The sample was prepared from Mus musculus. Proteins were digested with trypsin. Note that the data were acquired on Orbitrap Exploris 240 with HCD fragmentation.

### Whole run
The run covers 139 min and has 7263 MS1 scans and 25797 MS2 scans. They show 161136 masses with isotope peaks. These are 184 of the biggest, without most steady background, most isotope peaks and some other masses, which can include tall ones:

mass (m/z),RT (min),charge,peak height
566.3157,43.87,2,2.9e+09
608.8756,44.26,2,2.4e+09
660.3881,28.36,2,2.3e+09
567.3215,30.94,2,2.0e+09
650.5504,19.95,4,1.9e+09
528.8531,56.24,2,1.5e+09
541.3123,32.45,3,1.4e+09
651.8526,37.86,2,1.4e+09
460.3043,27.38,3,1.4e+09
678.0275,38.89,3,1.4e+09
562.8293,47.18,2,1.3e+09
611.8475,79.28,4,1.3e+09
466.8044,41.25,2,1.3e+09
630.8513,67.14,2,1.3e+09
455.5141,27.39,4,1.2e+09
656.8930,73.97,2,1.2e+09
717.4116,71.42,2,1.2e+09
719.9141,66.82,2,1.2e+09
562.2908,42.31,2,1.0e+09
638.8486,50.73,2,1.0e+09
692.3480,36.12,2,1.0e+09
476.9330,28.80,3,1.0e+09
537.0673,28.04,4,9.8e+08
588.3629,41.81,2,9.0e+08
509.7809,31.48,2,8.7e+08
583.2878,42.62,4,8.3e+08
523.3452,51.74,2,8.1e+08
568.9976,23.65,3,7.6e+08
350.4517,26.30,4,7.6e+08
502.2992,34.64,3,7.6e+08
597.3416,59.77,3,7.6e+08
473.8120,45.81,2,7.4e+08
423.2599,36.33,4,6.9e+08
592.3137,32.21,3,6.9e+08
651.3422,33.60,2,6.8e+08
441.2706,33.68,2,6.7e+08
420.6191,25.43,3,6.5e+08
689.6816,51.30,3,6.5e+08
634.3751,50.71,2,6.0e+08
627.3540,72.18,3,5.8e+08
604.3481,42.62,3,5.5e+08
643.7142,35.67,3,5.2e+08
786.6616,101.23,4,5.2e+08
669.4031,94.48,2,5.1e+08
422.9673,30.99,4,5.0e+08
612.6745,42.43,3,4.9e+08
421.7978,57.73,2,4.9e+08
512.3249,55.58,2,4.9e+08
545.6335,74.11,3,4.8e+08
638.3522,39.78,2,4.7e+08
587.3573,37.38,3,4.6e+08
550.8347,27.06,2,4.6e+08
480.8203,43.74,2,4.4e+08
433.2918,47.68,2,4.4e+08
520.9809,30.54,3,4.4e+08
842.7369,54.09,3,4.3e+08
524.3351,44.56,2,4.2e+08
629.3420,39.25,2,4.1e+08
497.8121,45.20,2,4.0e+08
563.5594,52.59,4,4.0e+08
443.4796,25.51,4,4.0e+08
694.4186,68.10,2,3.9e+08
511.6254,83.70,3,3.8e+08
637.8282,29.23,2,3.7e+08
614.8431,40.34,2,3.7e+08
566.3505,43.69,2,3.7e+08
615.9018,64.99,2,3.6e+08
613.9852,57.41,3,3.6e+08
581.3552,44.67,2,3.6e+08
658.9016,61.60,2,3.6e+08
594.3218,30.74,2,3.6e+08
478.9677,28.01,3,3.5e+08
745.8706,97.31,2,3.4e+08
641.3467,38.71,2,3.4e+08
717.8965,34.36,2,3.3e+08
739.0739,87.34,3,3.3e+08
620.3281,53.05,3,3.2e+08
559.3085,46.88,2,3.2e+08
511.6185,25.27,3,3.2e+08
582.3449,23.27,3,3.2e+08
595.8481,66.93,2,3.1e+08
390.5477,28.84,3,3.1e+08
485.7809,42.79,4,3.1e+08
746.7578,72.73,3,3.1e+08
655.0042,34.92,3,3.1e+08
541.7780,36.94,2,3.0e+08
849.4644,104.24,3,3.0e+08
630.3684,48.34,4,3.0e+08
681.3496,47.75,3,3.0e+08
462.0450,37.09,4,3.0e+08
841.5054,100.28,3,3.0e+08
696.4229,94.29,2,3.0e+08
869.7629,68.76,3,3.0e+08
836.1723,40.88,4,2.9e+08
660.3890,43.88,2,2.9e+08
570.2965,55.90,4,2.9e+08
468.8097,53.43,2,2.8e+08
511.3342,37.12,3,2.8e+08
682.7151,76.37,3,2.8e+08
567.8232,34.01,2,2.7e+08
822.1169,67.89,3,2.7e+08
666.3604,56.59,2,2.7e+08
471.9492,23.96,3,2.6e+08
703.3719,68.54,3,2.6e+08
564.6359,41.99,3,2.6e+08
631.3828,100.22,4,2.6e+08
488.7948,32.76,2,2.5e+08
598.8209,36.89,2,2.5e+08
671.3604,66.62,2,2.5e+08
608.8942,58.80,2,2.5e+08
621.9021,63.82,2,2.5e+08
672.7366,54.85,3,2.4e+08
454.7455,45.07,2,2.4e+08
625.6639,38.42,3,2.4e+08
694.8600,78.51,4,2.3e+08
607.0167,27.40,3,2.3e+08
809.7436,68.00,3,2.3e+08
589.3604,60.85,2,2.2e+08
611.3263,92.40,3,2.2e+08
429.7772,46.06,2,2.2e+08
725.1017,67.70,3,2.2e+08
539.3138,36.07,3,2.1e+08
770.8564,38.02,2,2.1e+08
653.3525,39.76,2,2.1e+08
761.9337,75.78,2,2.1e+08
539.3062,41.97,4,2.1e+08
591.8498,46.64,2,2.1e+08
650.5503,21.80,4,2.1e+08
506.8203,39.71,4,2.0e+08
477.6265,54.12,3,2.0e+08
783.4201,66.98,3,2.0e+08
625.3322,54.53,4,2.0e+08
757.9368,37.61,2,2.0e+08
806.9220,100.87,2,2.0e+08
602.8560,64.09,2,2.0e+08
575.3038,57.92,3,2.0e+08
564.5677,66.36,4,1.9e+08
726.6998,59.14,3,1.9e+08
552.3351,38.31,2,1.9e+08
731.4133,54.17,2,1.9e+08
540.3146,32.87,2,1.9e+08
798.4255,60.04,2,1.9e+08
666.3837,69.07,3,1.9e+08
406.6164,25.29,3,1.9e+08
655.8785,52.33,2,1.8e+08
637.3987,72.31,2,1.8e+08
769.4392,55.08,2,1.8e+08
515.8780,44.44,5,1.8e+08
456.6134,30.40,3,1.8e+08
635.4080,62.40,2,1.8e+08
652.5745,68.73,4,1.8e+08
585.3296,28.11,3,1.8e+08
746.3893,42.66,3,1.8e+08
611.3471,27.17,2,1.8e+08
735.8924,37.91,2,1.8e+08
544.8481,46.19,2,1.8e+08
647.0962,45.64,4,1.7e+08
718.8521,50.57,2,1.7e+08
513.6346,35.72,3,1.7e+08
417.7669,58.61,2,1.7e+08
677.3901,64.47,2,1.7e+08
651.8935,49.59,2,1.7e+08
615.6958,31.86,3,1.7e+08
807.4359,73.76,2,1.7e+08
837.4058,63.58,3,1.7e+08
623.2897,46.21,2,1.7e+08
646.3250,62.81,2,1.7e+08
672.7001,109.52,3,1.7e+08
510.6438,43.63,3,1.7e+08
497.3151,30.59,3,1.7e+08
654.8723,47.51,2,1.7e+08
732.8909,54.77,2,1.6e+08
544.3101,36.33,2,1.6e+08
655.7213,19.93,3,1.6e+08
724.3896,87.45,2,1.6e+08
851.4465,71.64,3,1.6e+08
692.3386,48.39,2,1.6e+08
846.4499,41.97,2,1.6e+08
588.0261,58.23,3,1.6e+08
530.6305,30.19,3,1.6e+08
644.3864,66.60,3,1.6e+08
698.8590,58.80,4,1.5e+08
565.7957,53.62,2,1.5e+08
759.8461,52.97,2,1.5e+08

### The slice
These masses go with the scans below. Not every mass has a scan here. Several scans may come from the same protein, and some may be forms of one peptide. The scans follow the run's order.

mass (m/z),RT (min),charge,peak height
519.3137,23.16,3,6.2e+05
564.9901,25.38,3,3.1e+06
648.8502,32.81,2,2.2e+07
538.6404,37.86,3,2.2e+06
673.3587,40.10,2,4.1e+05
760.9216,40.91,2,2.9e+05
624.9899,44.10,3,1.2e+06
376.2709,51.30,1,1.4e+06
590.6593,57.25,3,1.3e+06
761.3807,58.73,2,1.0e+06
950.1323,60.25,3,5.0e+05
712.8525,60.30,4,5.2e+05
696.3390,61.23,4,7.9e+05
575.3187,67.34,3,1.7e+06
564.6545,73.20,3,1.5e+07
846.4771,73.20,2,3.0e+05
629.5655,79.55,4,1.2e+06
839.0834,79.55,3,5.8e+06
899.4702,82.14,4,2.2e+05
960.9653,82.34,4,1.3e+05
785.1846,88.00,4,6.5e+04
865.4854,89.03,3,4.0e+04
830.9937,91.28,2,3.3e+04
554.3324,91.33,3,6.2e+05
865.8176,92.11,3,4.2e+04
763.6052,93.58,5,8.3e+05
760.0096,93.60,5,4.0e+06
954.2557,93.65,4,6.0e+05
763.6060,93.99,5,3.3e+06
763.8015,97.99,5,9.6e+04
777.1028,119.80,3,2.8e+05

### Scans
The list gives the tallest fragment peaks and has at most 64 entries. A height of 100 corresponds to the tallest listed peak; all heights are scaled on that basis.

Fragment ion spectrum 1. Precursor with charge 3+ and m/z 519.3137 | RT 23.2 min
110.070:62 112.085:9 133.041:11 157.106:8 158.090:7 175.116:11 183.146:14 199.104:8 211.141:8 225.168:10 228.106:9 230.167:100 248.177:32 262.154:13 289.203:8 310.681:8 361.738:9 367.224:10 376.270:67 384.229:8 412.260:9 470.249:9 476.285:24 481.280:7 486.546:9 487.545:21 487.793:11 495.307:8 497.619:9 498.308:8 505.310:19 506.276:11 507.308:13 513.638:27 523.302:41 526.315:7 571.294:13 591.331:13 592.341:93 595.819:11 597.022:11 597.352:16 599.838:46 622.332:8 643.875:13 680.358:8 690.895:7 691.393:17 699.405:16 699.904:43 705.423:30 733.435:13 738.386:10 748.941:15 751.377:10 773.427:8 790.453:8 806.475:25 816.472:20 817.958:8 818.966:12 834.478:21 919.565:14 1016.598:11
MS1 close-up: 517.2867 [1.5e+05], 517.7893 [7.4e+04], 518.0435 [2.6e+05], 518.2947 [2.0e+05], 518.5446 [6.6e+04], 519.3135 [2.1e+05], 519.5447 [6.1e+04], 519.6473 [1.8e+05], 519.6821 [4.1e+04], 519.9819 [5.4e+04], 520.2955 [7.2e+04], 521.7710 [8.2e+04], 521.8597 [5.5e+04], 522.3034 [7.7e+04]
Interpretation: RLNRPLTLSEK[TMT6plex] [0.99]
Protein: Aconitate hydratase, mitochondrial (Aco2, Q99KI0)
Explained peaks: 230.167: tag ion, 592.341: y3, 376.270: y1, 523.302: b4-NH3, 705.423: y4, 513.638: prec-NH3^3, 806.475: y5, 834.478: b7-NH3, 505.310: y2, 733.435: b6-NH3, 643.875: y9^2, 262.154: b4-NH3^2, 1016.598: y7, 367.224: b6-NH3^2, 112.085: imm. R-NH3, 310.681: b5-NH3^2, 384.229: b3, 481.280: internal LNRP, 526.315: b9^2

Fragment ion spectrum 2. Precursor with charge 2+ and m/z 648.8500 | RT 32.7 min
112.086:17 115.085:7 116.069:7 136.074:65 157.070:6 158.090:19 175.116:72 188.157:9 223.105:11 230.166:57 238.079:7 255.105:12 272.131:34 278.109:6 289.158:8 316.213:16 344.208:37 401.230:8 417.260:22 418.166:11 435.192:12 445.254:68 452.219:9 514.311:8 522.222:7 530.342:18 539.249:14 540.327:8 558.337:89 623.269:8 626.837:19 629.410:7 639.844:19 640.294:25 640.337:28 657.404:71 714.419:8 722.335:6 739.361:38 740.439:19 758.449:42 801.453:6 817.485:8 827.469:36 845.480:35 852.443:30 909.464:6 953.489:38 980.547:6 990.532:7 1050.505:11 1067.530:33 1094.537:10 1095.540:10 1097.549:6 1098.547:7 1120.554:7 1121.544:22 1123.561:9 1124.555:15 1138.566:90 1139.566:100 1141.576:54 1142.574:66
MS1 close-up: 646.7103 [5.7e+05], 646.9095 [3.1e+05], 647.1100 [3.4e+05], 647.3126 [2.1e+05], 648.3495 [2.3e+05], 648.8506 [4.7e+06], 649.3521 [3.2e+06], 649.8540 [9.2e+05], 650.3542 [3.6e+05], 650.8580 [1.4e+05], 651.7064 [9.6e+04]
Interpretation: [TMT6plex]-NTIVTSYNR [0.99]
Protein: Aconitate hydratase, mitochondrial (Aco2, Q99KI0)
Explained peaks: 558.337: b3, 175.116: y1, 657.404: b4, 445.254: b2, 136.074: imm. Y, 230.166: tag ion, 758.449: b5, 739.361: y6, 953.489: y8, 344.208: b1, 827.469: b6-H2O, 845.480: b6, 272.131: y2-NH3, 852.443: y7, 640.337: prec-NH3^2, 640.294: y5, 417.260: a2, 740.439: b5-H2O, 158.090: y1-NH3, 639.844: prec-H2O^2, 530.342: a3, 112.086: imm. R-NH3, 316.213: a1, 539.249: y4, 435.192: y3-NH3, 452.219: y3, 289.158: y2, 540.327: b3-H2O, 623.269: y5-NH3, 817.485: a6, 629.410: a4, 990.532: b7-H2O, 522.222: y4-NH3, 722.335: y6-NH3, 278.109: internal YN

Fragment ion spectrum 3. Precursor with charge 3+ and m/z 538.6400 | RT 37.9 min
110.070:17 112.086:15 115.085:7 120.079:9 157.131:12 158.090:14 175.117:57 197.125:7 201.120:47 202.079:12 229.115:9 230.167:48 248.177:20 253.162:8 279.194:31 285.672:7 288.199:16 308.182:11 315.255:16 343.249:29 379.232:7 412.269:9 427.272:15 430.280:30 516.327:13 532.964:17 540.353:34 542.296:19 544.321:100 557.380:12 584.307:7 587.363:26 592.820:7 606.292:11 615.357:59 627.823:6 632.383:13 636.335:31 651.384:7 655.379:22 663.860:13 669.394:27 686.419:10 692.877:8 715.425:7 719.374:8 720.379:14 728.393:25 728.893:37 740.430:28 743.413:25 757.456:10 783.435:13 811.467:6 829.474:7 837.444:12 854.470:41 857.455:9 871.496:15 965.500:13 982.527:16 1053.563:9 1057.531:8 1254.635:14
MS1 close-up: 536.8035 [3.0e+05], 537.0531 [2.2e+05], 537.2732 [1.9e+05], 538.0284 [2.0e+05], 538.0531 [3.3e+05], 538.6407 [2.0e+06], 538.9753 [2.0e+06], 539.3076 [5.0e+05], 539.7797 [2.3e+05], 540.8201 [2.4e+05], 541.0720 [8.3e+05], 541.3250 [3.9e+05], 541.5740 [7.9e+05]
Interpretation: [TMT6plex]-ISNAQNAELRLR [0.99]
Protein: Aminopeptidase B (Rnpep, Q8VCT3)
Explained peaks: 544.321: b3, 615.357: b4, 175.117: y1, 230.167: tag ion, 854.470: y7-NH3, 540.353: y4-NH3, 636.335: y11^2, 279.194: y4^2, 430.280: b2, 343.249: b1, 740.430: y6-NH3, 669.394: y5-NH3, 587.363: a4, 743.413: b5, 532.964: prec-NH3^3, 982.527: y8-NH3, 288.199: y2, 315.255: a1, 427.272: y3-NH3, 871.496: y7, 112.086: imm. R-NH3, 158.090: y1-NH3, 1254.635: y11-NH3, 663.860: b10^2, 516.327: a3, 202.079: internal SN, 557.380: y4, 757.456: y6, 686.419: y5, 1053.563: y9-NH3, 857.455: b6, 412.269: b2-H2O, 1057.531: b8, 592.820: y10^2, 584.307: y10-NH3^2, 379.232: y6^2, 627.823: y11-NH3^2

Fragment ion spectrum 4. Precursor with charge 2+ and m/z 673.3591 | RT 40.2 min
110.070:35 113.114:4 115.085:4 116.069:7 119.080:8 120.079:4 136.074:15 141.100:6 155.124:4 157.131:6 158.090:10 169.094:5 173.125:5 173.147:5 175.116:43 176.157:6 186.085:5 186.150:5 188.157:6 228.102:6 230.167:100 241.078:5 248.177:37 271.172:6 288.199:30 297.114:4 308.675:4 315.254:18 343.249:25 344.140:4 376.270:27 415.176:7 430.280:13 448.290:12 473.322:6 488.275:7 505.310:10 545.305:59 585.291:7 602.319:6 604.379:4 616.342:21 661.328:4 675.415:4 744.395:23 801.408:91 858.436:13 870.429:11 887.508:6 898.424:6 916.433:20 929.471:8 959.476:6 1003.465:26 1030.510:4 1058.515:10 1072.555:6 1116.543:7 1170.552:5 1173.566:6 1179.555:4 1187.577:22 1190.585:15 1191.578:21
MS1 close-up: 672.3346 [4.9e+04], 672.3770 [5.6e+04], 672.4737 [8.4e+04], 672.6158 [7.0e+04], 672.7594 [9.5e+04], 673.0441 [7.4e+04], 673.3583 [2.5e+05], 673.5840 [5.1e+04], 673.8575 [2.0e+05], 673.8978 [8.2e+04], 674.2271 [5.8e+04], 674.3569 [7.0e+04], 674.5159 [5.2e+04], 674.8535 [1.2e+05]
Against scan 3, the neutral mass is about 268.19 Da lighter. Recurring here: that scan's b1, b2, y1 and y2.
Interpretation: [TMT6plex]-ISN[Deamidated]AQNAELR [0.99]
Protein: Aminopeptidase B (Rnpep, Q8VCT3)
Explained peaks: 230.167: tag ion, 801.408: y7, 545.305: b3, 175.116: y1, 288.199: y2, 1003.465: y9, 343.249: b1, 744.395: b5, 616.342: b4, 916.433: y8, 315.254: a1, 430.280: b2, 858.436: b6, 158.090: y1-NH3, 1058.515: b8, 929.471: b7, 585.291: y5-NH3, 488.275: y4, 898.424: y8-H2O, 602.319: y5, 271.172: y2-NH3, 186.085: internal NA

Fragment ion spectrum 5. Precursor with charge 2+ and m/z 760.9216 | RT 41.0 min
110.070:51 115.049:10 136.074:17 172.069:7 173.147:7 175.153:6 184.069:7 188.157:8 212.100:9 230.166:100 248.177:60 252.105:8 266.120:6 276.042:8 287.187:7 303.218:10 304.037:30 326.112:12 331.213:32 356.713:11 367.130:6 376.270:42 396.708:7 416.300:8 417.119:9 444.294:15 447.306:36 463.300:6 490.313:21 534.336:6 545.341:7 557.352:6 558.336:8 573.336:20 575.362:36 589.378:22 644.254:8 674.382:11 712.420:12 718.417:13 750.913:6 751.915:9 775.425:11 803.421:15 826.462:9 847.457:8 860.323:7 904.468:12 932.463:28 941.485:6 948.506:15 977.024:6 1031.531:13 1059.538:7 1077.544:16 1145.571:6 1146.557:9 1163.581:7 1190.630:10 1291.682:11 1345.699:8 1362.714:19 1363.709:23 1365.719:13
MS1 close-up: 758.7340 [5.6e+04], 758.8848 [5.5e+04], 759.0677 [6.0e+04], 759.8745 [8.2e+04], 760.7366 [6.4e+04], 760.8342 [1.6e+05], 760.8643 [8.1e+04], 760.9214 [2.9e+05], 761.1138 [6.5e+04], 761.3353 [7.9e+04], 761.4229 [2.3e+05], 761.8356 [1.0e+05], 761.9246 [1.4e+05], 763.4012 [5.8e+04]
Interpretation: [TMT6plex]-TIETEEVNK[TMT6plex] [0.99]
Protein: Rho GTPase activating protein 4 (Arhgap4, B1AUY3)
Explained peaks: 230.166: tag ion, 376.270: y1, 331.213: b1, 932.463: b6, 589.378: y3, 490.313: y2, 573.336: b3, 1077.544: y7, 948.506: y6, 803.421: b5, 444.294: b2, 718.417: y4, 1031.531: b7, 904.468: a6, 775.425: a5, 674.382: b4, 303.218: a1, 1190.630: y8, 751.915: prec-H2O^2, 416.300: a2, 847.457: y5, 545.341: a3, 1059.538: y7-H2O, 1145.571: b8

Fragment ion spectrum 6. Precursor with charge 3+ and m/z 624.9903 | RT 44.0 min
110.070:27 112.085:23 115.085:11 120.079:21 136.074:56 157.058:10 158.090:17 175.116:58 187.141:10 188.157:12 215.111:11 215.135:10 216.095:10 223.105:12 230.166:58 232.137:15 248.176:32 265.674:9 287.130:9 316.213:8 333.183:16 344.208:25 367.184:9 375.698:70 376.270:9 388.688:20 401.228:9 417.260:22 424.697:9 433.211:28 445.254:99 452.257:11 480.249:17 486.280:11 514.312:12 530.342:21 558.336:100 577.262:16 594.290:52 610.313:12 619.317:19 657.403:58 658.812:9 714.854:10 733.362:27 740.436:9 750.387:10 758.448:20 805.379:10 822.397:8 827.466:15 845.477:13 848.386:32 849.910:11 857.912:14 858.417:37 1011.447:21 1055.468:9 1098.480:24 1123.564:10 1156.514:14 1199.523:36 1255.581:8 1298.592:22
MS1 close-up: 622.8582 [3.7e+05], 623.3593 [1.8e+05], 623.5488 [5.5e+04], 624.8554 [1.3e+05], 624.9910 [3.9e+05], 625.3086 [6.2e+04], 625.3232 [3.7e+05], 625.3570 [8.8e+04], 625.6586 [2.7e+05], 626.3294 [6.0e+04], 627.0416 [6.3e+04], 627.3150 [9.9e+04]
Against scan 2, this peptide measures about 576.26 Da heavier. Recurring here: scan 2's b1, b2, b3, b4, b5, b6 and y1.
Interpretation: [TMT6plex]-NTIVTSYN[Deamidated]RNFTGR [0.99]
Protein: Aconitate hydratase, mitochondrial (Aco2, Q99KI0)
Explained peaks: 558.336: b3, 445.254: b2, 375.698: y6^2, 230.166: tag ion, 657.403: b4, 175.116: y1, 136.074: imm. Y, 594.290: y5, 1199.523: y10-NH3, 848.386: y7-NH3, 433.211: y7^2, 733.362: y6-NH3, 344.208: b1, 1098.480: y9-NH3, 112.085: imm. R-NH3, 417.260: a2, 1298.592: y11-NH3, 1011.447: y8-NH3, 530.342: a3, 120.079: imm. F, 758.448: b5, 619.317: prec-NH3^3, 158.090: y1-NH3, 480.249: y4, 577.262: y5-NH3, 333.183: y3, 232.137: y2, 827.466: b6-H2O, 845.477: b6, 215.111: y2-NH3, 714.854: y12^2, 750.387: y6, 187.141: internal TI-CO, 215.135: internal TI, 1123.564: b8, 367.184: y6-NH3^2, 424.697: y7-NH3^2, 740.436: b5-H2O, 316.213: a1

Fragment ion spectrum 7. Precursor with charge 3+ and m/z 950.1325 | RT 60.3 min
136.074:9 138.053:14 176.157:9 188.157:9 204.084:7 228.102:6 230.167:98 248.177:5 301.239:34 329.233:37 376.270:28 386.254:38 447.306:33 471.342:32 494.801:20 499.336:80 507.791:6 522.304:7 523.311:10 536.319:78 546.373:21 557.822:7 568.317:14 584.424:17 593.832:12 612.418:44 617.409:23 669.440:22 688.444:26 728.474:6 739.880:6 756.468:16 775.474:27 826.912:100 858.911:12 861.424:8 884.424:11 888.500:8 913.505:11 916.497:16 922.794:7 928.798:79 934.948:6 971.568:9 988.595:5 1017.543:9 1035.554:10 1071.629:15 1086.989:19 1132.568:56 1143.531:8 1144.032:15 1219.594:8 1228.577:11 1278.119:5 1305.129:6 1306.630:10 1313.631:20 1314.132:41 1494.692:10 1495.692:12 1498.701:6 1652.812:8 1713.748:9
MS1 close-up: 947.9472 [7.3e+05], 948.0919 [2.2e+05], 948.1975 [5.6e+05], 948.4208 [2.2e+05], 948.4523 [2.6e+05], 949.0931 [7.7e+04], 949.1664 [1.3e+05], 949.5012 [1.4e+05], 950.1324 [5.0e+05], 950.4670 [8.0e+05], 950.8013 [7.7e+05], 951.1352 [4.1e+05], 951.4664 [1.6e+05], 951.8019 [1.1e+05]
Interpretation: [TMT6plex]-VGLIGSC[Carbamidomethyl]TN[Deamidated]SSYEDM[Oxidation]GRSAAVAK[TMT6plex] [0.90]
Protein: Aconitate hydratase, mitochondrial (Aco2, Q99KI0)
Explained peaks: 826.912: y14-CH4SO^2, 230.167: tag ion, 499.336: b3, 928.798: prec-CH4SO^3, 536.319: y9-CH4SO^2, 1132.568: b9, 612.418: b4, 386.254: b2, 329.233: b1, 301.239: a1, 447.306: y2, 471.342: a3, 376.270: y1, 775.474: y6, 688.444: y5, 617.409: y4, 669.440: b5, 546.373: y3, 494.801: y8^2, 584.424: a4, 916.497: b7, 756.468: b6, 1071.629: y9-CH4SO, 568.317: y9^2, 858.911: y14^2, 1306.630: b11, 1017.543: b8, 1713.748: b14, 971.568: y8-NH3, 136.074: imm. Y, 1652.812: y14-CH4SO, 888.500: a7, 1219.594: b10, 728.474: a6, 988.595: y8

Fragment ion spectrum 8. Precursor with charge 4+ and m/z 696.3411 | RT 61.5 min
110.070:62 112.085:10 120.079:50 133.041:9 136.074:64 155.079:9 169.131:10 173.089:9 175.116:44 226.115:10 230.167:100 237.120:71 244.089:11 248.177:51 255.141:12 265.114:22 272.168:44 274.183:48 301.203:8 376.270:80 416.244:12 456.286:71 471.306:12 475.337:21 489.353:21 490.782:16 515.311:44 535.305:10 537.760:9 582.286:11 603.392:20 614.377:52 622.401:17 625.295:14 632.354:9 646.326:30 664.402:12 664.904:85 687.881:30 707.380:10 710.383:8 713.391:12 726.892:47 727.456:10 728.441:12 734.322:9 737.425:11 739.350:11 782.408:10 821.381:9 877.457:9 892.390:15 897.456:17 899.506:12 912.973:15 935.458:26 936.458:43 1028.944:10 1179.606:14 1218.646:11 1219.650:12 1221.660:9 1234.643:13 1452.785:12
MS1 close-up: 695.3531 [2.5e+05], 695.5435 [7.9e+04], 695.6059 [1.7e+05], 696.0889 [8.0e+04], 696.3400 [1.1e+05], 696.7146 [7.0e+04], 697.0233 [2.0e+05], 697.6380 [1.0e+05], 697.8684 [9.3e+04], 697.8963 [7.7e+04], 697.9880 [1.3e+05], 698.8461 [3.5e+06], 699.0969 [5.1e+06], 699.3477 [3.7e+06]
Interpretation: [TMT6plex]-WVVIGDENYGEGS[Dehydrated]SREHAALEPR [0.15] / [TMT6plex]-WVVIGDENYGEGSS[Dehydrated]REHAALEPR [0.15]
Protein: Aconitate hydratase, mitochondrial (Aco2, Q99KI0), if the peptide is right
Explained peaks for the leading candidate: 230.167: tag ion, 136.074: imm. Y, 110.070: imm. H, 614.377: b3, 272.168: y2, 175.116: y1, 515.311: b2, 646.326: y12^2, 255.141: y2-NH3, 416.244: b1, 899.506: b6, 739.350: y14^2, 244.089: internal GEG, 112.085: imm. R-NH3, 727.456: b4

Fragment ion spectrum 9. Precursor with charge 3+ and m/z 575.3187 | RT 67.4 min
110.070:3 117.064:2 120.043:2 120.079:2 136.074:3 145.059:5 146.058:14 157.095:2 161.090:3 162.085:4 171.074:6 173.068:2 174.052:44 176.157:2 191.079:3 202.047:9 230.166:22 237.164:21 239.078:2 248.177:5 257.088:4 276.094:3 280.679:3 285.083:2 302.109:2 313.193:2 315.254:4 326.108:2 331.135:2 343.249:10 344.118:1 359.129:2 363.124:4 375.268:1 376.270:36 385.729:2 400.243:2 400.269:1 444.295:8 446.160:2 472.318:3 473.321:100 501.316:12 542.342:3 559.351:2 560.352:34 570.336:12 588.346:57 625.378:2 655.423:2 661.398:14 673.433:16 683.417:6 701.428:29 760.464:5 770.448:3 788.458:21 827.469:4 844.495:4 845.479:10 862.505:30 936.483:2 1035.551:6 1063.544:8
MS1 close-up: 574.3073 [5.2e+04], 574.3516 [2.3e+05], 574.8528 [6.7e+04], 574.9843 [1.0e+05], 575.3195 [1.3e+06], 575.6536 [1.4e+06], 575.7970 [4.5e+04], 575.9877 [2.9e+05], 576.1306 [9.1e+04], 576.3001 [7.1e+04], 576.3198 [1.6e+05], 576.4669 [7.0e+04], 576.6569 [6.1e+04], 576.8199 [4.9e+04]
Interpretation: [TMT6plex]-LTGSLSGW[Dioxidation]TSPK[TMT6plex] [0.90]
Protein: Aconitate hydratase, mitochondrial (Aco2, Q99KI0)
Explained peaks: 473.321: y2, 588.346: b4, 376.270: y1, 560.352: y3, 701.428: b5, 230.166: tag ion, 788.458: b6, 237.164: y2^2, 673.433: a5, 661.398: y4, 501.316: b3, 570.336: b4-H2O, 845.479: b7, 343.249: b1, 444.295: b2, 1063.544: b8, 1035.551: a8, 683.417: b5-H2O, 760.464: a6, 145.059: internal GS, 827.469: b7-H2O, 315.254: a1, 363.124: internal SGW[Dioxidation], 770.448: b6-H2O, 542.342: y3-H2O, 276.094: internal GW[Dioxidation], 280.679: y3^2, 936.483: y6, 117.064: internal GS-CO

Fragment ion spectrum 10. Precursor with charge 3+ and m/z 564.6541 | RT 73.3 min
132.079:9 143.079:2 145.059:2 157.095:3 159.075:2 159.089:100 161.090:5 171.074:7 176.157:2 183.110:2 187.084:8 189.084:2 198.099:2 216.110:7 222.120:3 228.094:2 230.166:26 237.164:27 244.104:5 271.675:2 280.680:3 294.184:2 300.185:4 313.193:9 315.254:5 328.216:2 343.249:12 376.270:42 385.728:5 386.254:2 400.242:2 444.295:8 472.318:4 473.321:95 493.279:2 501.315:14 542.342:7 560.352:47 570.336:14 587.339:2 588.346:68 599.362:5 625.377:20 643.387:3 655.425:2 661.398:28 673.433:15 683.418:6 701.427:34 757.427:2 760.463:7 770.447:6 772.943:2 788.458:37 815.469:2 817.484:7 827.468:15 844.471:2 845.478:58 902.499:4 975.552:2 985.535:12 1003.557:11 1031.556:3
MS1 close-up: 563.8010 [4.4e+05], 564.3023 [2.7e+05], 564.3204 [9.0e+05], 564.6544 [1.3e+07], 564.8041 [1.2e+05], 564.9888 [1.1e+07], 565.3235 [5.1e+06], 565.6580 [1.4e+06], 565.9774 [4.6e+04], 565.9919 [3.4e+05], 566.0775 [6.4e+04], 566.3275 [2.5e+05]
Compared with scan 9, this peptide measures about 31.99 Da lighter. The peaks in common include that scan's b6, b7, y1, y2, y2^2, y3, y3^2 and y4. Shifted by that mass: that scan's b8 to 1031.556.
Interpretation: [TMT6plex]-LTGSLSGWTSPK[TMT6plex] [0.99]
Protein: Aconitate hydratase, mitochondrial (Aco2, Q99KI0)
Explained peaks: 159.089: imm. W, 473.321: y2, 588.346: b4, 845.478: b7, 560.352: y3, 376.270: y1, 788.458: b6, 701.427: b5, 661.398: y4, 237.164: y2^2, 230.166: tag ion, 673.433: a5, 827.468: b7-H2O, 501.315: b3, 570.336: b4-H2O, 343.249: b1, 1003.557: a8, 444.295: b2, 171.074: internal TS-H2O, 216.110: internal GW-CO, 760.463: a6, 542.342: y3-H2O, 817.484: a7, 770.447: b6-H2O, 683.418: b5-H2O, 315.254: a1, 161.090: internal TS-CO, 244.104: internal GW, 280.680: y3^2, 643.387: y4-H2O, 1031.556: b8, 271.675: y3-H2O^2, 189.084: internal TS, 145.059: internal GS, 159.075: internal TG

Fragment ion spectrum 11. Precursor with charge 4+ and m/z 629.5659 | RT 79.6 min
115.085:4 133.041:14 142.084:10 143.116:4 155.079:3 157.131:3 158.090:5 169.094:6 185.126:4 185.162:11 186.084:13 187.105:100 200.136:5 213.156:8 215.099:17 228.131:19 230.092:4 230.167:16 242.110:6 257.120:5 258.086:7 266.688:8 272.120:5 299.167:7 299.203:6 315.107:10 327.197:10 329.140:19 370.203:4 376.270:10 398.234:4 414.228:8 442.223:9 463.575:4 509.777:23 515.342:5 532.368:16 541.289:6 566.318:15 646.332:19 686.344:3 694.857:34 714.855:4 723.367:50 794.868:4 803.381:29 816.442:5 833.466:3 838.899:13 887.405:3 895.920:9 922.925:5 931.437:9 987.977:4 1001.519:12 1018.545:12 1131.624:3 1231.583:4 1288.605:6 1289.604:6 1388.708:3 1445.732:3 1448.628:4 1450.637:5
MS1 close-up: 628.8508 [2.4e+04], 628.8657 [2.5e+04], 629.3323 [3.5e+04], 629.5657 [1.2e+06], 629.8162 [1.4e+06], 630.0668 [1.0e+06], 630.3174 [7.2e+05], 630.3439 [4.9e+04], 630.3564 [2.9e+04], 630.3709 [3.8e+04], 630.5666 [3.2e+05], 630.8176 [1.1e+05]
Interpretation: DVGGIVLANAC[Carbamidomethyl]GPC[Carbamidomethyl]IGQWDRK[TMT6plex] [0.99]
Protein: Aconitate hydratase, mitochondrial (Aco2, Q99KI0)
Explained peaks: 187.105: a2, 723.367: y10^2, 694.857: y9^2, 803.381: y11^2, 509.777: y6^2, 646.332: y8^2, 228.131: internal GGI, 329.140: b4, 215.099: b2, 230.167: tag ion, 532.368: y2, 566.318: y7^2, 133.041: imm. C(cam), 186.084: internal AN, 838.899: y12^2, 1018.545: y6, 1001.519: y6-NH3, 185.162: internal IV-CO, 376.270: y1, 327.197: internal VGGI, 315.107: internal C[Carbamidomethyl]GP, 442.223: b5, 931.437: y14^2, 895.920: y13^2, 213.156: internal IV, 414.228: a5, 266.688: y2^2, 299.167: internal LAN, 258.086: internal PC[Carbamidomethyl], 541.289: b6, 816.442: y4-NH3, 257.120: internal ANA, 922.925: y14-NH3^2, 158.090: internal AN-CO, 515.342: y2-NH3, 272.120: b3, 714.855: y10-NH3^2, 463.575: y9^3, 370.203: internal LANA, 794.868: y11-NH3^2, 398.234: internal VLAN, 230.092: internal PC[Carbamidomethyl]-CO, 987.977: y15^2, 185.126: internal LA, 887.405: y13-NH3^2, 1445.732: y10, 1131.624: y7, 1388.708: y9, 155.079: internal GP, 833.466: y4, 157.131: internal LA-CO, 686.344: y9-NH3^2

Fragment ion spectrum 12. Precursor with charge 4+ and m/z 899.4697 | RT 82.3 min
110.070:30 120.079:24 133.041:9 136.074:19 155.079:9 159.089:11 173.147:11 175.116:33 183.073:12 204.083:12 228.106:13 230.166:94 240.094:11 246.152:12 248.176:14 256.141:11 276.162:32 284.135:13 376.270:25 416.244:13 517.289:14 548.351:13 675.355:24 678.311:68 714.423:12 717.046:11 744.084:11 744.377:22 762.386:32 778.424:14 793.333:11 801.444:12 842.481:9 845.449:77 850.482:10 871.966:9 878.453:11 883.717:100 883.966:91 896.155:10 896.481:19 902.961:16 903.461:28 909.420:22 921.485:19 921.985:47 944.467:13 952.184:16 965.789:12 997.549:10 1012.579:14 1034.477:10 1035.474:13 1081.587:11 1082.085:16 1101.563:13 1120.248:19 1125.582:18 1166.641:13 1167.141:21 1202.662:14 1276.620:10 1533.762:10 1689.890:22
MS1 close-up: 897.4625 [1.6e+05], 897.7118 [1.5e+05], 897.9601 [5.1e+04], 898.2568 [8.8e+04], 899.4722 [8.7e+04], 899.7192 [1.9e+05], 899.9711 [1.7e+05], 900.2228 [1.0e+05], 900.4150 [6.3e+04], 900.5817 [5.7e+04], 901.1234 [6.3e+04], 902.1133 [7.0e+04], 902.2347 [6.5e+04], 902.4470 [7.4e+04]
Interpretation: [TMT6plex]-WTSASM[Oxidation]PWAAVK[TMT6plex]N[Deamidated]GK[TMT6plex]LQAGIDLC[Carbamidomethyl]ETR [0.98]
Protein: Isoaspartyl peptidase/L-asparaginase (Asrgl1, Q8C0M9)
Explained peaks: 230.166: tag ion, 845.449: y13^2, 678.311: y5, 175.116: y1, 276.162: y2, 762.386: b5, 903.461: y14^2 M+1, 675.355: b4, 909.420: b6, 1689.890: y13, 744.377: b5-H2O, 1167.141: y17^2 M+1, 896.481: y20^3 M+1, 1082.085: y15^2 M+1, 902.961: y14^2, 517.289: b2, 416.244: b1, 1166.641: y17^2, 159.089: imm. W, 793.333: y6, 1081.587: y15^2, 896.155: y20^3, 1034.477: y9, 133.041: imm. C(cam)

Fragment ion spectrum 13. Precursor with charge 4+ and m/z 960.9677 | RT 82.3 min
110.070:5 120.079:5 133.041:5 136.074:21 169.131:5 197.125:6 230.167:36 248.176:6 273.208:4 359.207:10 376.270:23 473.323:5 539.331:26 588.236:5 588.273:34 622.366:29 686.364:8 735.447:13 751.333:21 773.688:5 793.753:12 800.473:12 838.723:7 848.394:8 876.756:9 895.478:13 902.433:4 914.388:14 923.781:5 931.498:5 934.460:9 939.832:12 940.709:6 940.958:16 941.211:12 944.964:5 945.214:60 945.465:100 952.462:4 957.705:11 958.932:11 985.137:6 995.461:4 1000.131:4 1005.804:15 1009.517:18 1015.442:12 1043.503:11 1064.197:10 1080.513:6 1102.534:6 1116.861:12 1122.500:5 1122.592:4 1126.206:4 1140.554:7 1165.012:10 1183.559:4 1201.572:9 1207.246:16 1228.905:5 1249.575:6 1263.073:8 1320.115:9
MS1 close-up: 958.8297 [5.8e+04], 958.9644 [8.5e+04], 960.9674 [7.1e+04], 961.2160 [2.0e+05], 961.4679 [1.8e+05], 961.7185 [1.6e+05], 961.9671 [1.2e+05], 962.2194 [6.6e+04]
Interpretation: [TMT6plex]-ENDYYTPTGEFRVDREGSPVLLNC[Carbamidomethyl]LM[Oxidation]YK[TMT6plex] [0.90]
Protein: Dolichyl-diphosphooligosaccharide--protein glycosyltransferase subunit STT3A (Stt3a, P46978)
Explained peaks: 230.167: tag ion, 588.273: b3, 622.366: y3-CH4SO, 539.331: y2, 376.270: y1, 751.333: b4, 136.074: imm. Y, 1009.517: y6-CH4SO, 914.388: b5, 895.478: y5-CH4SO, 735.447: y4-CH4SO, 1015.442: b6, 958.932: b14^2, 359.207: b1, 1165.012: b18-NH3^2, 686.364: y3, 1263.073: b20-NH3^2, 120.079: imm. F, 944.964: prec-CH4SO^4, 133.041: imm. C(cam)

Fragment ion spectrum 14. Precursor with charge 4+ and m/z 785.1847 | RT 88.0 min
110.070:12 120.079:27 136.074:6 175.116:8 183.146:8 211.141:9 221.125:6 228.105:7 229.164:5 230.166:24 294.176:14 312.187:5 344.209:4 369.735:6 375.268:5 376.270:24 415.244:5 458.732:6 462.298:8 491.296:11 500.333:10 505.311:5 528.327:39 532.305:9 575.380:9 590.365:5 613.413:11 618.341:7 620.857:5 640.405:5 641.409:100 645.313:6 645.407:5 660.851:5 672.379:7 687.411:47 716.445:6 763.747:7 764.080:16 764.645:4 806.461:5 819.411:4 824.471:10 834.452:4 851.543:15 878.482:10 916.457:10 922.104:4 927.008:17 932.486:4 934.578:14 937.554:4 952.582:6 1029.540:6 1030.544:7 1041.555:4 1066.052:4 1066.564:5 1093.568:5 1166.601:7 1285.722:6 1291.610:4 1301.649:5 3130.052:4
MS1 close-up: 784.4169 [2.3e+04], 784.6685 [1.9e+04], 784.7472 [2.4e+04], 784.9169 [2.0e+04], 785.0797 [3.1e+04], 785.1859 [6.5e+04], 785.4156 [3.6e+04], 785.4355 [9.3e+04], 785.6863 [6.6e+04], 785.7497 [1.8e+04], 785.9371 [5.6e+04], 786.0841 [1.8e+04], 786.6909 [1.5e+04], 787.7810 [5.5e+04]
Interpretation: [TMT6plex]-QGLLPLTFADPS[Dehydrated]DYNK[TMT6plex]IHPVDK[TMT6plex] [0.55] / [TMT6plex]-QGLLPLTFADPSD[Dehydrated]YNK[TMT6plex]IHPVDK[TMT6plex] [0.30]
Protein: Aconitate hydratase, mitochondrial (Aco2, Q99KI0)
Explained peaks for the leading candidate: 641.409: b4, 687.411: y4, 528.327: b3, 120.079: imm. F, 376.270: y1, 230.166: tag ion, 927.008: y12^2, 851.543: b6, 934.578: b7-H2O, 294.176: internal PLT-H2O, 110.070: imm. H, 613.413: a4, 491.296: y2, 916.457: internal PS[Dehydrated]DYNK[TMT6plex], 878.482: y11^2, 824.471: y5, 500.333: a3, 211.141: internal LP, 183.146: internal LP-CO, 618.341: y12^3, 952.582: b7, 645.313: internal PLTFAD, 1285.722: b10, 136.074: imm. Y, 312.187: internal PLT, 1093.568: y15^2, 415.244: b2, 590.365: y3, 806.461: y5-H2O, 937.554: y6, 344.209: y4^2

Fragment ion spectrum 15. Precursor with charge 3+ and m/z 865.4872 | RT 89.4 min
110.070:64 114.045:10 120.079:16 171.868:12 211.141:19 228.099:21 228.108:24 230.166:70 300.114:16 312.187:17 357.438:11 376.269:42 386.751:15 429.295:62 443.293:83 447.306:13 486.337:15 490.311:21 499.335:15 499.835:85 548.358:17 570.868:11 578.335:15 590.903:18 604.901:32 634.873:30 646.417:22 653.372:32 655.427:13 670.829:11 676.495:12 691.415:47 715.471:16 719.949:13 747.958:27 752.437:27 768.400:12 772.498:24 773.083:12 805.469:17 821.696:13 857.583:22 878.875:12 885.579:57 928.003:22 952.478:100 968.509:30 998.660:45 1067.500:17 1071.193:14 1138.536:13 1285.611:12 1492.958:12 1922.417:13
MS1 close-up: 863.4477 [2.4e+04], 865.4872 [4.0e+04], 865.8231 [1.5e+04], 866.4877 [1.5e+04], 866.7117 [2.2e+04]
Interpretation: [TMT6plex]-K[TMT6plex]QGLLPLTFADPSDYNK[TMT6plex] [0.99]
Protein: Aconitate hydratase, mitochondrial (Aco2, Q99KI0)
Explained peaks: 952.478: y6, 499.835: b5^2, 443.293: b4^2, 230.166: tag ion, 885.579: b4, 998.660: b5, 376.269: y1, 604.901: b7^2, 653.372: y3, 772.498: b3, 857.583: a4, 646.417: b8-H2O^2, 490.311: y2, 211.141: internal LP, 548.358: b6^2, 1067.500: y7, 312.187: internal PLT, 300.114: internal DPS, 715.471: b2, 120.079: imm. F, 386.751: b3^2, 655.427: b8^2, 1138.536: y8, 719.949: b9-H2O^2, 768.400: y4, 1285.611: y9

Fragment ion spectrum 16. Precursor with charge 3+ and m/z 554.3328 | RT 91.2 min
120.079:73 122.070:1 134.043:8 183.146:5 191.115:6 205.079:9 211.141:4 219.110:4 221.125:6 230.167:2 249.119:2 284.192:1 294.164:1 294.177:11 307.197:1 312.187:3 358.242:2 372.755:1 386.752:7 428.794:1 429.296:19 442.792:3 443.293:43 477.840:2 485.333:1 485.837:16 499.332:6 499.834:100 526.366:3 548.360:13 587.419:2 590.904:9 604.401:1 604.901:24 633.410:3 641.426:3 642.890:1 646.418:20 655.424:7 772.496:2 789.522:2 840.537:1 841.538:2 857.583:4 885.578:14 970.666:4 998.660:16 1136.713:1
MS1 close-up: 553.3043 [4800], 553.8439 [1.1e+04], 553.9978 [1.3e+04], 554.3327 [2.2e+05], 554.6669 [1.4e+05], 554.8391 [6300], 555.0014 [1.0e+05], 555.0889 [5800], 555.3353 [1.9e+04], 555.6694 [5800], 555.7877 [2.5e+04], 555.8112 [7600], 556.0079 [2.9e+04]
Compared with scan 15, the neutral mass is about 933.46 Da lighter. Shared peaks include scan 15's b3^2, b4, b4^2, b5, b5^2, b6^2, b7^2 and b8^2. Moved by the same mass: that scan's y8 to 205.079 (y2 here).
Interpretation: [TMT6plex]-K[TMT6plex]QGLLPLTFAD [0.99]
Protein: Aconitate hydratase, mitochondrial (Aco2, Q99KI0)
Explained peaks: 499.834: b5^2, 120.079: imm. F, 443.293: b4^2, 604.901: b7^2, 646.418: b8-H2O^2, 998.660: b5, 885.578: b4, 548.360: b6^2, 294.177: internal PLT-H2O, 205.079: y2, 134.043: y1, 386.752: b3^2, 655.424: b8^2, 191.115: internal FA-CO, 221.125: internal TF-CO, 183.146: internal LP-CO, 211.141: internal LP, 857.583: a4, 219.110: internal FA, 970.666: a5, 312.187: internal PLT, 587.419: b1, 358.242: b2^2, 772.496: b3, 230.167: tag ion, 249.119: internal TF, 284.192: internal GLL

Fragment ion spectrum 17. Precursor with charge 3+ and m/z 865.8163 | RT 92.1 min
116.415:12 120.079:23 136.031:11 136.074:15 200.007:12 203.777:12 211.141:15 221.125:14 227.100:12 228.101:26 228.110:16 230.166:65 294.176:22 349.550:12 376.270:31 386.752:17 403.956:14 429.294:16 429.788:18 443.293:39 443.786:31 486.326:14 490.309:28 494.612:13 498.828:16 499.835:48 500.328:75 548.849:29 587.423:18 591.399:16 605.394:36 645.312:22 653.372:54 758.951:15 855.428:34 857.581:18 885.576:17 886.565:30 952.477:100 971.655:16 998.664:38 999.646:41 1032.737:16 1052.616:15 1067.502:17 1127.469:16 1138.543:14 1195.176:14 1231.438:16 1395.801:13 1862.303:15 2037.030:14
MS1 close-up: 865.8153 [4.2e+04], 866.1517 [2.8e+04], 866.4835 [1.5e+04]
Interpretation: [TMT6plex]-K[TMT6plex]Q[Deamidated]GLLPLTFADPSDYNK[TMT6plex] [0.35]
Protein: Aconitate hydratase, mitochondrial (Aco2, Q99KI0), if the peptide is right
Explained peaks: 952.477: y6, 500.328: b5^2, 230.166: tag ion, 653.372: y3, 999.646: b5, 605.394: b7^2, 855.428: y5, 376.270: y1, 443.786: b4^2, 886.565: b4, 548.849: b6^2, 490.309: y2, 120.079: imm. F, 645.312: internal PLTFAD, 587.423: b1, 1067.502: y7, 971.655: a5, 211.141: internal LP, 136.074: imm. Y, 1138.543: y8

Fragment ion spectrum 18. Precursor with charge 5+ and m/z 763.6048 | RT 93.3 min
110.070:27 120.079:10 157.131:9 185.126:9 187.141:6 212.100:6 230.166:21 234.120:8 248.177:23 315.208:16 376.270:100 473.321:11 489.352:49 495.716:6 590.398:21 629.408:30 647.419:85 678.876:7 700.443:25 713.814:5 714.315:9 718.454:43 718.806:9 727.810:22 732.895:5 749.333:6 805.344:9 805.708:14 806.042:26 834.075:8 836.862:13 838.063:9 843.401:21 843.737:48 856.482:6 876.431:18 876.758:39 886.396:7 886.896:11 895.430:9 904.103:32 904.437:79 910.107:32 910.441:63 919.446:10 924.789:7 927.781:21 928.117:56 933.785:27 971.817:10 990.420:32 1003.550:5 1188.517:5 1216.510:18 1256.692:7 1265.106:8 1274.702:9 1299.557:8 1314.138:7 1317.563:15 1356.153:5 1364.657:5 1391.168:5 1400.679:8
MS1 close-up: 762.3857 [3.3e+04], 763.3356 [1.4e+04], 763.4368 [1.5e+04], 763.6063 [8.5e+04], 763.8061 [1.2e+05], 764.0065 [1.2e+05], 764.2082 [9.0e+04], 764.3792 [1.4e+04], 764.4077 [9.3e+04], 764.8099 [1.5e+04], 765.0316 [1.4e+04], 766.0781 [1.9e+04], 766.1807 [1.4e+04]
Interpretation: [TMT6plex]-NFTGRNDANPETHAFVTSPEIVTALAIAGTLK[TMT6plex] [0.90]
Protein: Aconitate hydratase, mitochondrial (Aco2, Q99KI0)
Explained peaks: 376.270: y1, 647.419: y4, 910.441: b23^3 M+1, 489.352: y2, 843.737: b21^3 M+1, 718.454: y5, 876.758: b22^3 M+1, 910.107: b23^3, 629.408: y4-H2O, 933.785: b24^3, 110.070: imm. H, 806.042: b20^3 M+1, 700.443: y5-H2O, 230.166: tag ion, 590.398: y3, 843.401: b21^3, 876.431: b22^3, 315.208: y4-H2O^2, 805.708: b20^3, 120.079: imm. F, 157.131: internal AL-CO, 185.126: internal AL, 1314.138: b22^2, 212.100: internal NP, 1364.657: b23^2, 1391.168: b24-H2O^2, 1356.153: b23-NH3^2

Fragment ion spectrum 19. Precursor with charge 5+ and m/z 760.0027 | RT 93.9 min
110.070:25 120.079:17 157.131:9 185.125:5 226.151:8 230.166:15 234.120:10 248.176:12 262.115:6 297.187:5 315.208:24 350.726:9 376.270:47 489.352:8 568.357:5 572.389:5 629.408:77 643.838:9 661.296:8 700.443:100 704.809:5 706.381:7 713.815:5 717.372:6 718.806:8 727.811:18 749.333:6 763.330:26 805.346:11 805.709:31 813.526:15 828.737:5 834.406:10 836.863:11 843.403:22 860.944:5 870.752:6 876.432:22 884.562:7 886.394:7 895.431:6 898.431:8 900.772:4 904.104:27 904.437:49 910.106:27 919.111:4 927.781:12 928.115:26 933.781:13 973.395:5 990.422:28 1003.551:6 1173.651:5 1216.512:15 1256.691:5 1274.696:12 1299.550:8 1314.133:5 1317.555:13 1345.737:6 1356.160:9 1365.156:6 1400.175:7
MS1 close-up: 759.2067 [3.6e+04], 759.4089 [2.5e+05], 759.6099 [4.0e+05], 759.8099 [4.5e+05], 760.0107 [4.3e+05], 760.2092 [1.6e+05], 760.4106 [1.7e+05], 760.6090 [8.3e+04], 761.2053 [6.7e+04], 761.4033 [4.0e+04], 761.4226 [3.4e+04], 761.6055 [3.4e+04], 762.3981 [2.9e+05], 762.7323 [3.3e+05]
Interpretation: [TMT6plex]-NFTGRNDANPETHAFVTSPEIVTALAIAGT[Dehydrated]LK[TMT6plex] [0.40]
Protein: Aconitate hydratase, mitochondrial (Aco2, Q99KI0), if the peptide is right
Explained peaks: 700.443: y5, 629.408: y4, 376.270: y1, 805.709: b20^3, 910.106: b23^3, 110.070: imm. H, 315.208: y4^2, 876.432: b22^3, 843.403: b21^3, 120.079: imm. F, 813.526: y6, 230.166: tag ion, 933.781: b24^3, 350.726: y5^2, 157.131: internal AL-CO, 489.352: y2, 1400.175: b24^2, 884.562: y7, 572.389: y3, 1314.133: b22^2, 185.125: internal AL

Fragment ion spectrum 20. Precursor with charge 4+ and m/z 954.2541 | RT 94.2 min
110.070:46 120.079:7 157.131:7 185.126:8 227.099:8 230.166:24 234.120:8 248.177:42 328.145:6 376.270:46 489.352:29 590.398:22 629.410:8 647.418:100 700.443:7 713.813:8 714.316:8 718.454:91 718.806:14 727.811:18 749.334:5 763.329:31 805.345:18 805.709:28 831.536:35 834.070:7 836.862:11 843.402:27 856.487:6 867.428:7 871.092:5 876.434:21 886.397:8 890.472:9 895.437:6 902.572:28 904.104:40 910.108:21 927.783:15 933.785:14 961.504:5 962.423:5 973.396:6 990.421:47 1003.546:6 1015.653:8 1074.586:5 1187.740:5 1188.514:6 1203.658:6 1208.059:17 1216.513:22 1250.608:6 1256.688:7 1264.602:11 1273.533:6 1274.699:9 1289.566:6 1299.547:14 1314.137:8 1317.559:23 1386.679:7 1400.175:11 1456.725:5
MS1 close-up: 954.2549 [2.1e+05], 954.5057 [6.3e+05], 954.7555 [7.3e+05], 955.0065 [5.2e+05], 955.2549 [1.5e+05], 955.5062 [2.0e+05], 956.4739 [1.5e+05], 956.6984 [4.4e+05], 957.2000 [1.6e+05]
The same neutral mass as scan 18, at another charge. Shared peaks include that scan's b22^3, b23^3, b24^3, y1, y2, y3, y4 and y5.
Interpretation: [TMT6plex]-NFTGRNDANPETHAFVTSPEIVTALAIAGTLK[TMT6plex] [0.90]
Protein: Aconitate hydratase, mitochondrial (Aco2, Q99KI0)
Explained peaks: 647.418: y4, 718.454: y5, 376.270: y1, 110.070: imm. H, 831.536: y6, 489.352: y2, 805.709: b20^3, 902.572: y7, 843.402: b21^3, 230.166: tag ion, 590.398: y3, 876.434: b22^3, 910.108: b23^3, 1208.059: b20^2, 933.785: b24^3, 1264.602: b21^2, 1400.175: b24^2, 227.099: internal PE, 629.410: y4-H2O, 1314.137: b22^2, 185.126: internal AL, 1015.653: y8, 120.079: imm. F, 157.131: internal AL-CO, 700.443: y5-H2O, 328.145: internal PET, 1187.740: y10, 1456.725: b25^2

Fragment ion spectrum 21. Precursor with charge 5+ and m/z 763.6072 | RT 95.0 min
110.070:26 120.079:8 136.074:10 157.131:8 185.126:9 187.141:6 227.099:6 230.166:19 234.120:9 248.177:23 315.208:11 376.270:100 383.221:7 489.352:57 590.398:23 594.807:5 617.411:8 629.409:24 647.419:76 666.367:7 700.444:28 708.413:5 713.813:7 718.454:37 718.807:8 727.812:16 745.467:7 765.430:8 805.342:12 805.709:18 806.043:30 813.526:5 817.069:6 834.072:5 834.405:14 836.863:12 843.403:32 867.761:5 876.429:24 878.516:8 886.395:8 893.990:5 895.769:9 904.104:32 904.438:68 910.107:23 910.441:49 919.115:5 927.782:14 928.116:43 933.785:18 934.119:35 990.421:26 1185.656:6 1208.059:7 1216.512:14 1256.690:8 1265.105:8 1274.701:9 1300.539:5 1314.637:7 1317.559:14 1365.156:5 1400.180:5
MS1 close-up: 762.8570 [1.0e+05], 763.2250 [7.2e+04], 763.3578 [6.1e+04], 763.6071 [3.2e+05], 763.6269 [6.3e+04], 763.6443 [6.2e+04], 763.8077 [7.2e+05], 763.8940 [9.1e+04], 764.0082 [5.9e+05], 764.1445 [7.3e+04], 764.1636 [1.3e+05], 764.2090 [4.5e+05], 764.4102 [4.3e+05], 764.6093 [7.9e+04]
The same precursor as scan 18, but 2 min later. Recurring here: that scan's b22^3, b23^3, b24^3, y1, y2, y3, y4 and y5.
Interpretation: [TMT6plex]-NFTGRNDANPETHAFVTSPEIVTALAIAGTLK[TMT6plex] [0.90]
Protein: Aconitate hydratase, mitochondrial (Aco2, Q99KI0)
Explained peaks: 376.270: y1, 647.419: y4, 489.352: y2, 910.441: b23^3 M+1, 718.454: y5, 934.119: b24^3 M+1, 843.403: b21^3, 806.043: b20^3 M+1, 700.444: y5-H2O, 110.070: imm. H, 876.429: b22^3, 629.409: y4-H2O, 590.398: y3, 910.107: b23^3, 230.166: tag ion, 933.785: b24^3, 805.709: b20^3, 315.208: y4-H2O^2, 185.126: internal AL, 157.131: internal AL-CO, 120.079: imm. F, 1208.059: b20^2, 227.099: internal PE, 813.526: y6-H2O, 1400.180: b24^2

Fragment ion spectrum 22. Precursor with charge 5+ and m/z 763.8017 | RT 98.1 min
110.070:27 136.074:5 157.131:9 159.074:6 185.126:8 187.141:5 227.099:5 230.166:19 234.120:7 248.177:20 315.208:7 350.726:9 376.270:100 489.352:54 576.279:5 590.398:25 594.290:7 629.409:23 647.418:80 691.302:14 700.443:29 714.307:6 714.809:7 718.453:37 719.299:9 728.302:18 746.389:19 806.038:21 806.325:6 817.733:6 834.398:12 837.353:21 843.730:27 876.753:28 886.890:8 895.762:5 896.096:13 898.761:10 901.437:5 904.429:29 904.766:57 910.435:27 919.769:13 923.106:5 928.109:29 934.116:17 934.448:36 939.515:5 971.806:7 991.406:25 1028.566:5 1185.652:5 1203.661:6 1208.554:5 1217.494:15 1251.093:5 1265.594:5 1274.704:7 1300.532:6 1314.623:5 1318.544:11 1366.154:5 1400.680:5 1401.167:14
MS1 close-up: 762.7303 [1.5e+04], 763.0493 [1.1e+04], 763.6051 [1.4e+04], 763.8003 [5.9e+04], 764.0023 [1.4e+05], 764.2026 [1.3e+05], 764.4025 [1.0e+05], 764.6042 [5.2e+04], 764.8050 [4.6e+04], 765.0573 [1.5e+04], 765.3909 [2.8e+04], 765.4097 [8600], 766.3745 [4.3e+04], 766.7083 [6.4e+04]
Interpretation: [TMT6plex]-N[Deamidated]FTGRNDANPETHAFVTSPEIVTALAIAGTLK[TMT6plex] [0.45] / [TMT6plex]-NFTGRN[Deamidated]DANPETHAFVTSPEIVTALAIAGTLK[TMT6plex] [0.15] / [TMT6plex]-NFTGRNDAN[Deamidated]PETHAFVTSPEIVTALAIAGTLK[TMT6plex] [0.15]
Protein: Aconitate hydratase, mitochondrial (Aco2, Q99KI0), if the peptide is right
Explained peaks for the leading candidate: 376.270: y1, 647.418: y4, 489.352: y2, 718.453: y5, 934.448: b24^3 M+1, 700.443: y5-H2O, 876.753: b22^3, 843.730: b21^3, 910.435: b23^3, 110.070: imm. H, 590.398: y3, 629.409: y4-H2O, 806.038: b20^3, 230.166: tag ion, 934.116: b24^3, 157.131: internal AL-CO, 350.726: y5-H2O^2, 185.126: internal AL, 315.208: y4-H2O^2, 971.806: b25^3, 159.074: internal TG, 1400.680: b24^2, 1314.623: b22^2, 576.279: b3-NH3, 227.099: internal PE, 1208.554: b20^2

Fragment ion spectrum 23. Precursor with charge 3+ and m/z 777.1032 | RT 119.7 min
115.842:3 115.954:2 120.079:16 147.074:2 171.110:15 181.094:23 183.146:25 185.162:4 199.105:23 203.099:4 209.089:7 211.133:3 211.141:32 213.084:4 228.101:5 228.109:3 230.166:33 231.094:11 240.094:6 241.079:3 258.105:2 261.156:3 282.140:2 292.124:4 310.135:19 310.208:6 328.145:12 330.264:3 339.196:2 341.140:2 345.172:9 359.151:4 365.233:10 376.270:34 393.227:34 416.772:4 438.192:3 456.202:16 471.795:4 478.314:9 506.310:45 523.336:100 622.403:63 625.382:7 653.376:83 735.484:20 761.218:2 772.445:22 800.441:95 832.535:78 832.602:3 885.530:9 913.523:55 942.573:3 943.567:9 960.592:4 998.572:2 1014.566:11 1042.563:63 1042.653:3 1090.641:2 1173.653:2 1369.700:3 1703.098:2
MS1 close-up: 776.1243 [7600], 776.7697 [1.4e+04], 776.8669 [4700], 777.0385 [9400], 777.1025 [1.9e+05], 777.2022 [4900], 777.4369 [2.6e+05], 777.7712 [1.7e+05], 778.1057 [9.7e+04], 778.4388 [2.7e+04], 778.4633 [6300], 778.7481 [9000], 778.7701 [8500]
Interpretation: [TMT6plex]-YIFFLEPTEQPLVFK[TMT6plex] [0.99]
Protein: Pro-neuregulin-2, membrane-bound isoform (Nrg2, P56974)
Explained peaks: 523.336: y2, 800.441: b4, 653.376: b3, 832.535: y5, 622.403: y3, 1042.563: b6, 913.523: b5, 506.310: b2, 376.270: y1, 393.227: b1, 230.166: tag ion, 211.141: internal PL, 183.146: internal PL-CO, 181.094: internal PT-H2O, 199.105: internal PT, 772.445: a4, 735.484: y4, 310.135: internal EPT-H2O, 120.079: imm. F, 456.202: internal PTEQ, 171.110: internal PT-CO, 328.145: internal EPT, 1014.566: a6, 231.094: internal TE, 365.233: a1, 943.567: y6-NH3, 478.314: a2, 885.530: a5, 625.382: a3, 310.208: internal PLV, 240.094: internal EQ-H2O, 359.151: internal TEQ, 213.084: internal TE-H2O, 960.592: y6, 416.772: y5^2, 203.099: internal TE-CO, 261.156: internal IF, 1369.700: b9, 339.196: internal QPL, 258.105: internal EQ, 1173.653: y8-NH3, 341.140: internal TEQ-H2O

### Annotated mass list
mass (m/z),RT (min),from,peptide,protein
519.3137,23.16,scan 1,RLNRPLTLSEK[TMT6plex],Aco2
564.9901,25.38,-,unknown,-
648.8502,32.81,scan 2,[TMT6plex]-NTIVTSYNR,Aco2
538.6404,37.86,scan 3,[TMT6plex]-ISNAQNAELRLR,Rnpep
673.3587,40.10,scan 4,[TMT6plex]-ISN[Deamidated]AQNAELR,Rnpep
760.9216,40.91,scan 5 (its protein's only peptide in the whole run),[TMT6plex]-TIETEEVNK[TMT6plex],Arhgap4 (rests on one peptide)
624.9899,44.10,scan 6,[TMT6plex]-NTIVTSYN[Deamidated]RNFTGR,Aco2
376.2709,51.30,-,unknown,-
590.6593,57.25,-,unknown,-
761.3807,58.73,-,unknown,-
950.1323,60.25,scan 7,[TMT6plex]-VGLIGSC[Carbamidomethyl]TN[Deamidated]SSYEDM[Oxidation]GRSAAVAK[TMT6plex],Aco2
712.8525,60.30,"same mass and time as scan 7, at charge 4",[TMT6plex]-VGLIGSC[Carbamidomethyl]TN[Deamidated]SSYEDM[Oxidation]GRSAAVAK[TMT6plex],Aco2
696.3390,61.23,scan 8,[TMT6plex]-WVVIGDENYGEGS[Dehydrated]SREHAALEPR (only a guess),"Aco2, if the peptide is right"
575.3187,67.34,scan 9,[TMT6plex]-LTGSLSGW[Dioxidation]TSPK[TMT6plex],Aco2
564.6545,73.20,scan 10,[TMT6plex]-LTGSLSGWTSPK[TMT6plex],Aco2
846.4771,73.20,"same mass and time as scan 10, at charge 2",[TMT6plex]-LTGSLSGWTSPK[TMT6plex],Aco2
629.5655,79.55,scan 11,DVGGIVLANAC[Carbamidomethyl]GPC[Carbamidomethyl]IGQWDRK[TMT6plex],Aco2
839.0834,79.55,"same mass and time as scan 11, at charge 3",DVGGIVLANAC[Carbamidomethyl]GPC[Carbamidomethyl]IGQWDRK[TMT6plex],Aco2
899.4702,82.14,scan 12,[TMT6plex]-WTSASM[Oxidation]PWAAVK[TMT6plex]N[Deamidated]GK[TMT6plex]LQAGIDLC[Carbamidomethyl]ETR,Asrgl1
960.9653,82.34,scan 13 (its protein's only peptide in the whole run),[TMT6plex]-ENDYYTPTGEFRVDREGSPVLLNC[Carbamidomethyl]LM[Oxidation]YK[TMT6plex],Stt3a (rests on one peptide)
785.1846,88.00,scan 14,[TMT6plex]-QGLLPLTFADPS[Dehydrated]DYNK[TMT6plex]IHPVDK[TMT6plex] (site uncertain),Aco2
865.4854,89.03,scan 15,[TMT6plex]-K[TMT6plex]QGLLPLTFADPSDYNK[TMT6plex],Aco2
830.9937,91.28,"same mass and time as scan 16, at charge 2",[TMT6plex]-K[TMT6plex]QGLLPLTFAD,Aco2
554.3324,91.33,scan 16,[TMT6plex]-K[TMT6plex]QGLLPLTFAD,Aco2
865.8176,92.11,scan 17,[TMT6plex]-K[TMT6plex]Q[Deamidated]GLLPLTFADPSDYNK[TMT6plex] (only a guess),"Aco2, if the peptide is right"
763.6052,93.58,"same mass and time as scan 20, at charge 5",[TMT6plex]-NFTGRNDANPETHAFVTSPEIVTALAIAGTLK[TMT6plex],Aco2
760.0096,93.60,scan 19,[TMT6plex]-NFTGRNDANPETHAFVTSPEIVTALAIAGT[Dehydrated]LK[TMT6plex] (only a guess),"Aco2, if the peptide is right"
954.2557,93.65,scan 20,[TMT6plex]-NFTGRNDANPETHAFVTSPEIVTALAIAGTLK[TMT6plex],Aco2
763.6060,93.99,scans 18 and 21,[TMT6plex]-NFTGRNDANPETHAFVTSPEIVTALAIAGTLK[TMT6plex],Aco2
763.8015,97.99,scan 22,[TMT6plex]-N[Deamidated]FTGRNDANPETHAFVTSPEIVTALAIAGTLK[TMT6plex] (only a guess),"Aco2, if the peptide is right"
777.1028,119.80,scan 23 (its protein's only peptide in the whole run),[TMT6plex]-YIFFLEPTEQPLVFK[TMT6plex],Nrg2 (rests on one peptide)

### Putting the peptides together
- Scans 1, 2, 6, 7, 9, 10, 11, 14, 15, 16, 18, 20 and 21: 10 peptides of Aconitate hydratase, mitochondrial (Aco2, Q99KI0). These scans cover residues 58-68, 234-245, 379-401, 438-458, 466-506 and 701-723 of its 780 residues. Scans 8, 17, 19 and 22 may belong here too.
- Scans 3 and 4: 2 peptides of Aminopeptidase B (Rnpep, Q8VCT3). These scans cover residues 563-574 of its 650 residues.